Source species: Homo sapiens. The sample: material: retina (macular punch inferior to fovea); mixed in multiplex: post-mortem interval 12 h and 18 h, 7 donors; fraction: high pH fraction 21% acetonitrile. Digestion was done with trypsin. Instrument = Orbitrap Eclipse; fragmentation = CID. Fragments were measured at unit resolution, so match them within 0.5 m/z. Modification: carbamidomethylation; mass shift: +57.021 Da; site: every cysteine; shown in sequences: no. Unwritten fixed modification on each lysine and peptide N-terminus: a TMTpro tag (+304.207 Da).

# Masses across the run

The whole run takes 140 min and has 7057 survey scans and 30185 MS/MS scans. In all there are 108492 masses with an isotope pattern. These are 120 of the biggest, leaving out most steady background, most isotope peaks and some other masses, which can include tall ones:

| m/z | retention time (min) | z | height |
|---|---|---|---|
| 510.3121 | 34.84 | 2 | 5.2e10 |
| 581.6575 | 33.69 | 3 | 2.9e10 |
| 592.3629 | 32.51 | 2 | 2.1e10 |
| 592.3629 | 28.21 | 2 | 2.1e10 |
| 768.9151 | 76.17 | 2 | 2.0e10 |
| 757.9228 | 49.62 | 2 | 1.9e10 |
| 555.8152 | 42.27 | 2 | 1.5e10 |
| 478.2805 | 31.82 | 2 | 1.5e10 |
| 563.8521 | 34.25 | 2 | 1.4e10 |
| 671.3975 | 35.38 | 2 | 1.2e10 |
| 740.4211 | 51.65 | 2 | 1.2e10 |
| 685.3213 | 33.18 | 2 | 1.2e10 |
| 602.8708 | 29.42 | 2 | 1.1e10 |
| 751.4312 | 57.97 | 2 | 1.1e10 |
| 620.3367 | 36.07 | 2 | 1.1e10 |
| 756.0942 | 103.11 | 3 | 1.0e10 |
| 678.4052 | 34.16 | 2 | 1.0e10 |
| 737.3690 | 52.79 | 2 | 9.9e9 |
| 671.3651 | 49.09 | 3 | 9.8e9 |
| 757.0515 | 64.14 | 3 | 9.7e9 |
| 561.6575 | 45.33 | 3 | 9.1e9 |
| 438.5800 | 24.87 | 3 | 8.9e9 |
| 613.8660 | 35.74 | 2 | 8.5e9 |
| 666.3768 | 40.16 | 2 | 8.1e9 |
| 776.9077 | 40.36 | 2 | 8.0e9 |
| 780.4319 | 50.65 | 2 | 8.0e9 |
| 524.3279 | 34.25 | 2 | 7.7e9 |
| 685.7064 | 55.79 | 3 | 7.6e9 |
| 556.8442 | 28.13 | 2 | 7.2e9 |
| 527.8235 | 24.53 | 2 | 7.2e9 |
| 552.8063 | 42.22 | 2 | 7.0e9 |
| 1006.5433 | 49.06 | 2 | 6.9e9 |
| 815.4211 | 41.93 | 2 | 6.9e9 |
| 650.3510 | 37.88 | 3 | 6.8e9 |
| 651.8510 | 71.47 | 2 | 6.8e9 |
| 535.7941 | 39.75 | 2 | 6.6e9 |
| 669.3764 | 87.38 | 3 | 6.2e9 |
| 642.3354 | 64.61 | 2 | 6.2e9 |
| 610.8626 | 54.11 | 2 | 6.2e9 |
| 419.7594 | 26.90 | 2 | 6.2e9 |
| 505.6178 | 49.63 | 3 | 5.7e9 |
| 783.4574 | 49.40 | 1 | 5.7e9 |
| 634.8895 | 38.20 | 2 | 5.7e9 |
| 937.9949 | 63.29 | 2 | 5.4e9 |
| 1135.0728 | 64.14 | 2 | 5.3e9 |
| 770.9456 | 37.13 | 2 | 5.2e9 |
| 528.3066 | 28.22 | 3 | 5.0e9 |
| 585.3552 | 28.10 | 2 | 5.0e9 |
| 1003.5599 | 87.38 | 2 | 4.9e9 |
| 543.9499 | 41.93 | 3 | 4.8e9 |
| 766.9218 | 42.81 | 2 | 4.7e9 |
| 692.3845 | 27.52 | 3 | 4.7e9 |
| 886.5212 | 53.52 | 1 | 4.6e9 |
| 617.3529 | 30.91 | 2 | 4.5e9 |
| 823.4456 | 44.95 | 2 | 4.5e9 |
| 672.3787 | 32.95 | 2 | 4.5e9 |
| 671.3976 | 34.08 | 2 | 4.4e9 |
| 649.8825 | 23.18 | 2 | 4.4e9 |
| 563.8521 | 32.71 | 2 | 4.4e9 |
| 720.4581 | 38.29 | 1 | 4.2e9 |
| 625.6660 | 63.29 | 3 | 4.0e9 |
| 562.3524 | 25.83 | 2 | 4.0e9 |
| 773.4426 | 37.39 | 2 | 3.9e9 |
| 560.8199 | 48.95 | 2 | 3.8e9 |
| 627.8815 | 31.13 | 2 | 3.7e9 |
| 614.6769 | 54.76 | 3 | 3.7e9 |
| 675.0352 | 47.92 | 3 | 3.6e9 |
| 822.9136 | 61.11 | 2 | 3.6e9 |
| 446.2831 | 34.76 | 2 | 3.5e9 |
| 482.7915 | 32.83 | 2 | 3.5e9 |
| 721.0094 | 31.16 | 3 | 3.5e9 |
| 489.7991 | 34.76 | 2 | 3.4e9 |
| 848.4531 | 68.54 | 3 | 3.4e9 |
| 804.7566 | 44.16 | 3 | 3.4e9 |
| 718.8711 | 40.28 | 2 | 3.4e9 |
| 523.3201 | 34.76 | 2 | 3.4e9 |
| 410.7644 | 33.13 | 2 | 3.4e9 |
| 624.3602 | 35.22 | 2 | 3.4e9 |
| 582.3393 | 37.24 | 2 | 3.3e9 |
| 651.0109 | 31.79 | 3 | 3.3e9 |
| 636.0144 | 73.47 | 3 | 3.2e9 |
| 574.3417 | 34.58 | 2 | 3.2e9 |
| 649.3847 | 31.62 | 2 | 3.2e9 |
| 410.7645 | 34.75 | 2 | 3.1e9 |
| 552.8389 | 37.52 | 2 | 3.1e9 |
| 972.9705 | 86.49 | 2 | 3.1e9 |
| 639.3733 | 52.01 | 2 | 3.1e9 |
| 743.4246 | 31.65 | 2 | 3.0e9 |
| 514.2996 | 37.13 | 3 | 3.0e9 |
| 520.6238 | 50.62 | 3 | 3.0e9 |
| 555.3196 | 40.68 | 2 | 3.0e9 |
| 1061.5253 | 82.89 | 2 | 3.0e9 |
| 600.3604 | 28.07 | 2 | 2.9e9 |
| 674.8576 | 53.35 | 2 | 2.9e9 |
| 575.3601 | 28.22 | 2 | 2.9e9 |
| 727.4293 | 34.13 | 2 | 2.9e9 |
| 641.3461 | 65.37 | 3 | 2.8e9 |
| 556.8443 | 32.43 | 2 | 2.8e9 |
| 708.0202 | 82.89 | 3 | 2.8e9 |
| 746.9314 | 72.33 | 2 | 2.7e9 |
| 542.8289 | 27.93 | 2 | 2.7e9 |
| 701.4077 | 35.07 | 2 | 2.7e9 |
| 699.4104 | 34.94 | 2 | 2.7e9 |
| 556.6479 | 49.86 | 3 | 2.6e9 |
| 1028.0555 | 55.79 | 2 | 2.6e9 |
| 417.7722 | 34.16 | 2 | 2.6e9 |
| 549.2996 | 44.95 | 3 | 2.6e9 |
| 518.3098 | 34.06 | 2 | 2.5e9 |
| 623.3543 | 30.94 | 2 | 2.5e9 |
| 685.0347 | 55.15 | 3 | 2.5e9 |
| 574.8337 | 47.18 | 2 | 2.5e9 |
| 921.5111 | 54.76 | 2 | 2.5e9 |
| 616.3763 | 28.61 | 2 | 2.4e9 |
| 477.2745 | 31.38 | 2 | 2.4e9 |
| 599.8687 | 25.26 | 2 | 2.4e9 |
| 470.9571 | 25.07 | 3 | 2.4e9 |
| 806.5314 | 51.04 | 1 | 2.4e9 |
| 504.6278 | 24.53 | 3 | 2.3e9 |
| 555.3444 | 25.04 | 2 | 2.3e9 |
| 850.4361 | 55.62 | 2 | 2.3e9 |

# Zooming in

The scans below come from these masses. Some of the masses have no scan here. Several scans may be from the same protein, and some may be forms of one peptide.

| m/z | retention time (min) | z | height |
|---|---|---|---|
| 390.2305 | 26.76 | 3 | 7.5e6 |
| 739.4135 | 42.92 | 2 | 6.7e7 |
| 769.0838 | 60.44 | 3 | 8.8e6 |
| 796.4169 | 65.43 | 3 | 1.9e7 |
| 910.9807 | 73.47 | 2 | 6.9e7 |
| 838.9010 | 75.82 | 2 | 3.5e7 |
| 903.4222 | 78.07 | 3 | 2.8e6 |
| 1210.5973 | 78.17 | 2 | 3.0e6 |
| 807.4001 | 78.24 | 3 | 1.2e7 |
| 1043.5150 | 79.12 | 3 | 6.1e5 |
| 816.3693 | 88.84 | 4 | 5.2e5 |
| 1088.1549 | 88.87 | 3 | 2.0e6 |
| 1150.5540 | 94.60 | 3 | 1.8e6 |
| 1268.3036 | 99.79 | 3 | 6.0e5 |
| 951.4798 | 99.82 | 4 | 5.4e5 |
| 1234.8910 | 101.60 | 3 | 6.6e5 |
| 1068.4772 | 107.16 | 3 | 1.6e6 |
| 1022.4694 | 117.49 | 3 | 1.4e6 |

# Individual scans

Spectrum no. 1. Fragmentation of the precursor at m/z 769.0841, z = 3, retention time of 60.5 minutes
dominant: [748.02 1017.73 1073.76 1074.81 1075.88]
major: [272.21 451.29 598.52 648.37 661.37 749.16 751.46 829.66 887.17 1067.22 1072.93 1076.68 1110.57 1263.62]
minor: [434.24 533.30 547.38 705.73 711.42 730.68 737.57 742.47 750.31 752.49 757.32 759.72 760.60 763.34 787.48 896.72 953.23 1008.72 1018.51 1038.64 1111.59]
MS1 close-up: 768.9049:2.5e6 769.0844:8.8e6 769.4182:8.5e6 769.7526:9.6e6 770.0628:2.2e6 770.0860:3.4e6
Identified fragments: y2 +PR = 272.21, y6 = 787.48, y9 +PPE = 1110.57, y11++ +DK = 829.66, y12++ +D = 887.17, b2 +LD = 533.30, b3 +D = 648.37, b5++ +DK = 598.52, b10++ = 896.72, b11++ +L = 953.23, b12++ +E = 1017.73, b12-H2O++ = 1008.72, y9 isotope = 1111.59
Shortlist:
1) LDDDKPPEICLEPR [confident, 99%]

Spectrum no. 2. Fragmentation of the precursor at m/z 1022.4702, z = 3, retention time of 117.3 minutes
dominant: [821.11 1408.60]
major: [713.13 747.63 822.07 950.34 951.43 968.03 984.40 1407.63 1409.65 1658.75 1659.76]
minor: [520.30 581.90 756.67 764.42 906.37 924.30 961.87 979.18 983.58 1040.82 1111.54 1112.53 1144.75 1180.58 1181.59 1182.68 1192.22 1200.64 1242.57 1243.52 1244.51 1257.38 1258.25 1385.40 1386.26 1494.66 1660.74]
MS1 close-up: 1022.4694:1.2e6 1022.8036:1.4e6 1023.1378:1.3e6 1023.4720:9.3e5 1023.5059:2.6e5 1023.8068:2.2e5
Identified fragments: y10 = 1181.59, y12 +PE = 1407.63, b2 +TN = 520.30, b4 +PF = 764.42, b6 +GE = 950.34, b8 +TE = 1180.58, b12 = 1658.75, b19++ = 1200.64, b20++ +L = 1257.38, b22++ +QQ = 1385.40, b11-NH3 = 1494.66, b12-H2O++ = 821.11, b6 isotope = 951.43, y10 isotope = 1182.68, b12 isotope = 1659.76
Shortlist:
1) TNPFGETEDESFPEAEDSLLQQMF [probable, 90%]

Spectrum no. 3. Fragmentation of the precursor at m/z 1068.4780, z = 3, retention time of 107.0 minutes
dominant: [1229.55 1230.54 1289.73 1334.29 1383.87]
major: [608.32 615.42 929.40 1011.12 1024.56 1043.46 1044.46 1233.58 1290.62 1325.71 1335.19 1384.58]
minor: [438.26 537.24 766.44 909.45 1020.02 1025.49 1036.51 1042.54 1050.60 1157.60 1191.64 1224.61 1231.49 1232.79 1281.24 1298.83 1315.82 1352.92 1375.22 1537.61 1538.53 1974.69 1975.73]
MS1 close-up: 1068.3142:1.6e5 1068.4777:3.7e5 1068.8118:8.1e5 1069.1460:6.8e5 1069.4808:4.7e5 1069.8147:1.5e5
Identified fragments: y3 +QQY = 438.26, y4 +V = 537.24, y5 +A = 608.32, y8 +STL = 909.45, y9 +D = 1024.56, b4 = 766.44, b5 +Y = 929.40, b6 +N = 1043.46, b7 +W = 1229.55, b7++ = 615.42, b17++ = 1191.64, b19++ +TL = 1298.83, b20++ +A = 1334.29, b21++ +V = 1383.87, b19-H2O++ = 1289.73, b6 isotope = 1044.46, b7 isotope = 1230.54
Shortlist:
1) AQDFYNWPDESFDEMDSTLAVQQY [probable, 90%]

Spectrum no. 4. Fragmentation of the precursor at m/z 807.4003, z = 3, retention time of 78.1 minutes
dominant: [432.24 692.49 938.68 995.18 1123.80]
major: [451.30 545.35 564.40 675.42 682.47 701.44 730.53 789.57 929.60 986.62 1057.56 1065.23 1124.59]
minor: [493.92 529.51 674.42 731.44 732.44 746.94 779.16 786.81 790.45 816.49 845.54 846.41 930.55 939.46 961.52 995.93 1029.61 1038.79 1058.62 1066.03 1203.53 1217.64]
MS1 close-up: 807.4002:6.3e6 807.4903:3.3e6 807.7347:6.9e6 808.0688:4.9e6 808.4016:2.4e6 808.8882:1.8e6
Identified fragments: y4 = 432.24, y5 +I = 545.35, y6 +W = 731.44, y8 +DD = 961.52, y10 +NQ = 1203.53, y11++ +C = 682.47, b4 = 701.44, b5 +D = 816.49, b7 +LG = 986.62, b7++ = 493.92, b8 +A = 1057.56, b8++ = 529.51, b9 +C = 1217.64, b11++ +NQ = 730.53, b13++ +DD = 845.54, b14++ +W = 938.68, b15++ +I = 995.18, b16++ +S = 1038.79, b18++ +AV = 1123.80, b17-H2O++ = 1065.23, b6 or b14-H2O++ = 929.60, a8 or b16-H2O++ = 1029.61, b8 isotope = 1058.62
Shortlist:
1) EGPIDLGACNQDDWISAVR [confident, 99%]

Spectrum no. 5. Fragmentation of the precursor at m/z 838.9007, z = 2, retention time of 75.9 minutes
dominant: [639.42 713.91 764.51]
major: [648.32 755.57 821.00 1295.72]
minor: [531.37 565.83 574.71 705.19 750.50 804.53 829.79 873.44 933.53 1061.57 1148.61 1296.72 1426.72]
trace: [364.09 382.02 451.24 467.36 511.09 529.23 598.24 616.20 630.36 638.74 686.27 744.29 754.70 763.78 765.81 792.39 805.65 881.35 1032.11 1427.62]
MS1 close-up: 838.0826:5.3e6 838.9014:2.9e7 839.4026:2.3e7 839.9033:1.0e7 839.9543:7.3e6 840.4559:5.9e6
Identified fragments: y4 = 529.23, y5 +S = 616.20, y6 +Q = 744.29, y7 +E = 873.44, b5 = 804.53, b6 +E = 933.53, b7 +Q = 1061.57, b8 +S = 1148.61, b9 +F = 1295.72, b10 +M = 1426.72, y3-H2O = 364.09, y5-H2O = 598.24, parent-H2O++ = 829.79, b5 isotope = 805.65, b9 isotope = 1296.72, b10 isotope = 1427.62
Shortlist:
1) NATNVEQSFMTM [confident, 99%]

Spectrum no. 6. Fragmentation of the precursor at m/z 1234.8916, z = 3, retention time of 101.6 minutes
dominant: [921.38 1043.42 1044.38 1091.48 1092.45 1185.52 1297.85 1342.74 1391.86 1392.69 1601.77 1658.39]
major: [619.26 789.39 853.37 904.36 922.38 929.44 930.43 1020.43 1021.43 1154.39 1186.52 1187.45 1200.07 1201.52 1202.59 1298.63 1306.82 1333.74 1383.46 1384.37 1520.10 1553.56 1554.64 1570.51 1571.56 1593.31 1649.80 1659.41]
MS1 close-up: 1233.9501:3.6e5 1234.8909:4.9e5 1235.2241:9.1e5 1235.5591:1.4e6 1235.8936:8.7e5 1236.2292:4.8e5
Identified fragments: y7 = 921.38, y8 +V = 1020.43, y9 +A = 1091.48, y12 +STL = 1392.69, b3 +AQD = 619.26, b5 +FY = 929.44, b6 +N = 1043.42, b19++ = 1306.82, b21++ +AV = 1391.86, b23++ +QQ = 1520.10, y7-NH3 = 904.36, b10-NH3 = 1553.56, y7 isotope = 922.38, b5 isotope = 930.43, y8 isotope = 1021.43, b6 isotope = 1044.38
Shortlist:
1) AQDFYNWPDESFDEM(ox)DSTLAVQQYIQQN [likely, 80%]
2) AQDFYNWP(ox)DESFDEMDSTLAVQQYIQQN [unlikely, 5%]
Too few site-determining ions to place the modification firmly.

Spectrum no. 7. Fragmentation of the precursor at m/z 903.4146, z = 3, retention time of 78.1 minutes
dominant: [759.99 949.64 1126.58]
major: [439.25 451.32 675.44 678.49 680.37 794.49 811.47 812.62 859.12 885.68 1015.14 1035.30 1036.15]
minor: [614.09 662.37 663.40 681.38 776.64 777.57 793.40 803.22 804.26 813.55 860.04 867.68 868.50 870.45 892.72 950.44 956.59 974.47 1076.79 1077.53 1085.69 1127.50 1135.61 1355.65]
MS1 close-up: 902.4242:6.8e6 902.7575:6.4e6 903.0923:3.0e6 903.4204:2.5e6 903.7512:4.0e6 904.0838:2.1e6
Identified fragments: y1 +K = 451.32, y3 +NN(deam) = 680.37, y4 +M = 811.47, y5 +Y = 974.47, y11++ = 870.45, b4 = 868.50, b8 = 1355.65, b8++ = 678.49, b9++ +Y = 759.99, b12++ +SEY = 949.64, b13++ +M = 1015.14, y3-H2O = 662.37, y4-H2O = 793.40, y5-H2O = 956.59, b11-H2O++ = 859.12, b10-H2O++ or y4-NH3 = 794.49, y3 isotope = 681.38
Shortlist:
1) WDFDTQEEYSEYMNN(deam)K [likely, 70%]
2) WDFDTQEEYSEYMN(deam)NK [unlikely, 20%]
Too few site-determining ions to place the modification firmly.

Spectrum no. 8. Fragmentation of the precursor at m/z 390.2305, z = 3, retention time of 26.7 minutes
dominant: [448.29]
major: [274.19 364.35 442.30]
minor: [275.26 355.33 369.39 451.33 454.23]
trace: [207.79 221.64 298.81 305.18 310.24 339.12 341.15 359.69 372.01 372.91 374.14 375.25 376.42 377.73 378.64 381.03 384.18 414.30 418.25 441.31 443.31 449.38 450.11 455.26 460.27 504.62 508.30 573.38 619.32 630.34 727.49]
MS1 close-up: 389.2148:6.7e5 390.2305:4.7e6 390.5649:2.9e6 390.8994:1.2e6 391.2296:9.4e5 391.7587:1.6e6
Identified fragments: y2 +VR = 274.19, y4 +AD = 460.27, y5 +L = 573.38, y6 +G = 630.34, y7++ +P = 364.35, b1 +H = 442.30, b3++ +PG = 298.81, b6++ +LAD = 448.29, a1 = 414.30, b1 isotope = 443.31
Shortlist:
1) HPGLADVR [confident, 98%]

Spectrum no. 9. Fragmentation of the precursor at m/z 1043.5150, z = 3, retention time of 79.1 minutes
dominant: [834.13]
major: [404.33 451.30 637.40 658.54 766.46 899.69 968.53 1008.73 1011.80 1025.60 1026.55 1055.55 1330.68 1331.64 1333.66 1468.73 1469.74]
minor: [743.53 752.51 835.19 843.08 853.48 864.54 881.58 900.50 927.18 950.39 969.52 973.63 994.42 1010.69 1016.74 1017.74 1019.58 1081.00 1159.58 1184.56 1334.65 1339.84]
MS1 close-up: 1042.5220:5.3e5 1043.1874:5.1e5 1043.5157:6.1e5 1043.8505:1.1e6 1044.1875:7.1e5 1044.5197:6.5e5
Identified fragments: y1 +K = 451.30, y3 +GE = 637.40, y4 +E = 766.46, y5 +S = 853.48, y6 +N(deam) = 968.53, y7 +S = 1055.55, y8 +E = 1184.56, y9 +F = 1331.64, b1 +V = 404.33, b10 = 1333.66, b13++ +STY = 843.08, b14++ +I = 899.69, b17++ +FES = 1081.00, b22++ = 1339.84, b12-H2O++ = 752.51, b13-H2O++ = 834.13, b22-H2O++ = 1330.68, y6 isotope = 969.52, b10 isotope = 1334.65
Shortlist:
1) VPESTGEESLSTYIFESN(deam)SEGEK [probable, 90%]

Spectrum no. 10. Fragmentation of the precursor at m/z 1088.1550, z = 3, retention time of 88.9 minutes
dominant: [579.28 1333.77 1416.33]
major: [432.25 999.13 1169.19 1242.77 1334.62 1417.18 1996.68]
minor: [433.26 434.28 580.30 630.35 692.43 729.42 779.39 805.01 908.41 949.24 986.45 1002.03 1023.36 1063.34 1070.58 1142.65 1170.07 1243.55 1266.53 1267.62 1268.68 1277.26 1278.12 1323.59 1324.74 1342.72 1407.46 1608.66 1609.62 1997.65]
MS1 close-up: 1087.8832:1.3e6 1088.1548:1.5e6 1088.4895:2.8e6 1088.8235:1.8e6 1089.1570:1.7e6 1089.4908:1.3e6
Identified fragments: y3 +PCR = 432.25, y4 +F = 579.28, y5 +L = 692.43, y6 +S = 779.39, y7 +E = 908.41, y10 +WTA = 1266.53, b1 +E = 434.28, b3 +PV = 630.35, b4 +V = 729.42, b11 = 1608.66, b11++ = 805.01, b13++ +CE = 949.24, b14++ +V = 999.13, b16++ +WT = 1142.65, b18++ +AE = 1242.77, b20++ +SL = 1342.72, b21++ +F = 1416.33, b7-NH3 = 1070.58, b17-H2O++ = 1169.19, b19-H2O++ = 1277.26, b20-H2O++ = 1333.77, y3 isotope = 433.26, y4 isotope = 580.30, b11 isotope = 1609.62
Shortlist:
1) EPVVNDEM(ox)CDVCEVWTAESLFPCR [probable, 90%]

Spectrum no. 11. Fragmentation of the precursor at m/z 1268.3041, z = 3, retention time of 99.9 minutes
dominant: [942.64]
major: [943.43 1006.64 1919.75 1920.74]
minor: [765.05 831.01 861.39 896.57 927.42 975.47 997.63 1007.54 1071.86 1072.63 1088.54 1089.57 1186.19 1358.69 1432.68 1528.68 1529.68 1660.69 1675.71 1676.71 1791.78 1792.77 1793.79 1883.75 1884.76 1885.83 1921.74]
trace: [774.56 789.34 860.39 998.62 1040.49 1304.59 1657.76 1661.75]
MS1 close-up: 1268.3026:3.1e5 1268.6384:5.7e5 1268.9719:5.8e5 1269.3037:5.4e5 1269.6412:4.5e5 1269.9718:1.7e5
Identified fragments: y5 = 927.42, y6 +L = 1040.49, y10 = 1528.68, y11 +E = 1657.76, y13 +PE = 1883.75, y13++ = 942.64, y14++ +Q = 1006.64, y15++ +M = 1071.86, y17++ +DL = 1186.19, b4 = 789.34, b6 +SV = 975.47, b7 +L = 1088.54, b9 +SE = 1304.59, b10 +Q = 1432.68, b12 +DL = 1660.69, b12++ = 831.01, b13 +M = 1791.78, b13++ = 896.57, b14 +Q = 1919.75, b7 isotope = 1089.57, b12 isotope = 1661.75, b13 isotope = 1792.77, y13 isotope = 1884.76, b14 isotope = 1920.74
Shortlist:
1) NLQESVLSEQDLMQPEEPDYLLDEMTK [probable, 90%]

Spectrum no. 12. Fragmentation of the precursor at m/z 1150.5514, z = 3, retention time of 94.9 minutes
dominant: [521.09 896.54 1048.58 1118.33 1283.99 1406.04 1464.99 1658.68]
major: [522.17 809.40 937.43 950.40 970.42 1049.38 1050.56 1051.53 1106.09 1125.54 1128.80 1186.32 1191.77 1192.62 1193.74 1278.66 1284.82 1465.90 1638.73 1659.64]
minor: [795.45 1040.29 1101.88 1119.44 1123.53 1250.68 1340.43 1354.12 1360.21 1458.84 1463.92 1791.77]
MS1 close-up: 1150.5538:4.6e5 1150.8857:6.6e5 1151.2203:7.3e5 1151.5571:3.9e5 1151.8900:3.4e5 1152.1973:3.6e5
Against scan 2, this peptide measures about 384.24 Da heavier. Recurring here: scan 2's b6 and b12. Moved by the same mass: scan 2's y12 to 1791.77 (y15 here).
Identified fragments: y6 = 809.40, y7 +Q = 937.43, y8 +L = 1050.56, y10 +SL = 1250.68, y15 = 1791.77, y15++ = 896.54, y16++ +F = 970.42, b6 = 950.40, b12 = 1658.68, b23++ = 1458.84, b26++ +FIV = 1638.73, b12 isotope = 1659.64
Shortlist:
1) TNPFGETEDESFPEAEDSLLQQM(ox)FIVR [probable, 90%]

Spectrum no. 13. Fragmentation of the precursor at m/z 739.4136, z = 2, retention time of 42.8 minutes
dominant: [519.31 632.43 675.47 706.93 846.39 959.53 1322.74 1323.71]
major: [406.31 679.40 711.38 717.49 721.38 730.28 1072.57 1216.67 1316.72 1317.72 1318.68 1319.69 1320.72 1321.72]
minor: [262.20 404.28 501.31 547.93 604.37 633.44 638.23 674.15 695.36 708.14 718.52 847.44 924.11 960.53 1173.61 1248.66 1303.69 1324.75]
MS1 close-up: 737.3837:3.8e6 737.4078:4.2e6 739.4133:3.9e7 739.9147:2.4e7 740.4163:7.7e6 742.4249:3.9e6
Identified fragments: y2 +SR = 262.20, y7 = 846.39, y8 +L = 959.53, y9 +L = 1072.57, b1 +T = 406.31, b3 +LL = 632.43, b8 = 1216.67, b9 +S = 1303.69, b2-H2O = 501.31, b4-H2O = 711.38, a3 = 604.37, b2 or y4 = 519.31, parent-H2O++ = 730.28, b3 isotope = 633.44, y7 isotope = 847.44, y8 isotope = 960.53
Shortlist:
1) TLLPTEQESR [confident, 99%]

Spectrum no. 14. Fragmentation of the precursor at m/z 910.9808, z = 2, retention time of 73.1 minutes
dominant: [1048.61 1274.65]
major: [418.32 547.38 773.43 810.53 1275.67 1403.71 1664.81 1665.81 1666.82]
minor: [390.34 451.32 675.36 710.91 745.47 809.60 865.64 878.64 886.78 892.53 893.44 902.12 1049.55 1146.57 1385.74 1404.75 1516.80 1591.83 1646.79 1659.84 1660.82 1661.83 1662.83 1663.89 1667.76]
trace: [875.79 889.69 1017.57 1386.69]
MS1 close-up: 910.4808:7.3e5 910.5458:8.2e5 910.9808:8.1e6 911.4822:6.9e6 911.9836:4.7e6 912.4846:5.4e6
Identified fragments: y5 = 675.36, y8 +PFE = 1048.61, y10 +PE = 1274.65, y11 +E = 1403.71, b1 +I = 418.32, b2 +E = 547.38, b4 +PE = 773.43, b6 +PF = 1017.57, b7 +E = 1146.57, b11 = 1646.79, y11-H2O = 1385.74, b10-NH3 = 1516.80, a1 = 390.34, a4 = 745.47, parent-H2O++ = 902.12, y8 isotope = 1049.55, y10 isotope = 1275.67, y11 isotope = 1404.75
Shortlist:
1) IEPEPFENCLLR [confident, 99%]

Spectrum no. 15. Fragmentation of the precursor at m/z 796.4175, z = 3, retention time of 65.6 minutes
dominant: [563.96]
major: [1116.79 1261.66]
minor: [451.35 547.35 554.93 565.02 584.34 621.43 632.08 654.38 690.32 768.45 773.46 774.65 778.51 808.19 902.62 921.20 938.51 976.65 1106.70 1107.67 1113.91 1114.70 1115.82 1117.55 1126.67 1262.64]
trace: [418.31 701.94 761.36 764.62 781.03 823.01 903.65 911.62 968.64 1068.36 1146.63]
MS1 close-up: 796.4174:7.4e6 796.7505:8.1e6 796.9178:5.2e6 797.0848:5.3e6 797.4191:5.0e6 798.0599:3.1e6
Against scan 14, the neutral mass is about 566.28 Da heavier. The peaks in common include scan 14's b1, b2, b4 and b7.
Identified fragments: y6 = 584.34, y10 = 1126.67, y10++ = 563.96, y11++ +N(deam) = 621.43, y14++ +PFE = 808.19, y16++ +PE = 921.20, b1 +I = 418.31, b2 +E = 547.35, b4 +PE = 773.46, b7 +PFE = 1146.63, b8 +N(deam) = 1261.66, b12++ = 902.62, y10-H2O++ = 554.93, y17-H2O++ = 976.65, b4 isotope = 774.65, b8 isotope = 1262.64
Shortlist:
1) IEPEPFEN(deam)CLLRPGSPAR [probable, 90%]

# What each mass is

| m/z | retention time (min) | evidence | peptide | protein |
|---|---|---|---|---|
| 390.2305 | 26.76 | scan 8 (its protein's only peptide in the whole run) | HPGLADVR | MOCS2 (rests on one peptide) |
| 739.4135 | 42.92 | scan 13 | TLLPTEQESR | PHF24 |
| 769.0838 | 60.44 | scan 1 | LDDDKPPEICLEPR | PHF24 |
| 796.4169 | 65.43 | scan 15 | IEPEPFEN(deam)CLLRPGSPAR | GSS |
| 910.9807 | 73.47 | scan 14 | IEPEPFENCLLR | GSS |
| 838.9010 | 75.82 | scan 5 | NATNVEQSFMTM | RAB1A |
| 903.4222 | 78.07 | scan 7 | WDFDTQEEYSEYMNN(deam)K (site uncertain) | IK |
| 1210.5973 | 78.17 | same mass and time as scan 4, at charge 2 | EGPIDLGACNQDDWISAVR | UCHL5 |
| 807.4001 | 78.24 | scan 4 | EGPIDLGACNQDDWISAVR | UCHL5 |
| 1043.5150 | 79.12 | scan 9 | VPESTGEESLSTYIFESN(deam)SEGEK | APPL2 |
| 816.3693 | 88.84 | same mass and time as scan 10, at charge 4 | EPVVNDEM(ox)CDVCEVWTAESLFPCR | PHF24 |
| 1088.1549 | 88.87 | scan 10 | EPVVNDEM(ox)CDVCEVWTAESLFPCR | PHF24 |
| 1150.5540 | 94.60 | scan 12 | TNPFGETEDESFPEAEDSLLQQM(ox)FIVR | APPL2 |
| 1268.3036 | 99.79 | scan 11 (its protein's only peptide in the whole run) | NLQESVLSEQDLMQPEEPDYLLDEMTK | RPGR (rests on one peptide) |
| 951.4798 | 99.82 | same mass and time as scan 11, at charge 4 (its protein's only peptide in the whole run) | NLQESVLSEQDLMQPEEPDYLLDEMTK | RPGR (rests on one peptide) |
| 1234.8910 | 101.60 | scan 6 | AQDFYNWPDESFDEM(ox)DSTLAVQQYIQQN (site uncertain) | MOB4 |
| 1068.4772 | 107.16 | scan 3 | AQDFYNWPDESFDEMDSTLAVQQY | MOB4 |
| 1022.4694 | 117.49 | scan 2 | TNPFGETEDESFPEAEDSLLQQMF | APPL2 |

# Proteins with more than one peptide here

- Scans 1, 10 and 13: 3 peptides of PHD finger protein 24 (PHF24, Q9UPV7). These scans cover residues 111-148 and 360-369 of its 400 residues.
- Scans 2, 9 and 12: 3 peptides of DCC-interacting protein 13-beta (APPL2, Q8NEU8). These scans cover residues 471-497 and 582-604 of its 664 residues.
- Scans 3 and 6: 2 peptides of MOB-like protein phocein (MOB4, Q9Y3A3). These scans cover residues 19-46 of its 225 residues.
- Scans 14 and 15: 2 peptides of Glutathione synthetase (GSS, P48637). These scans cover residues 401-418 of its 474 residues.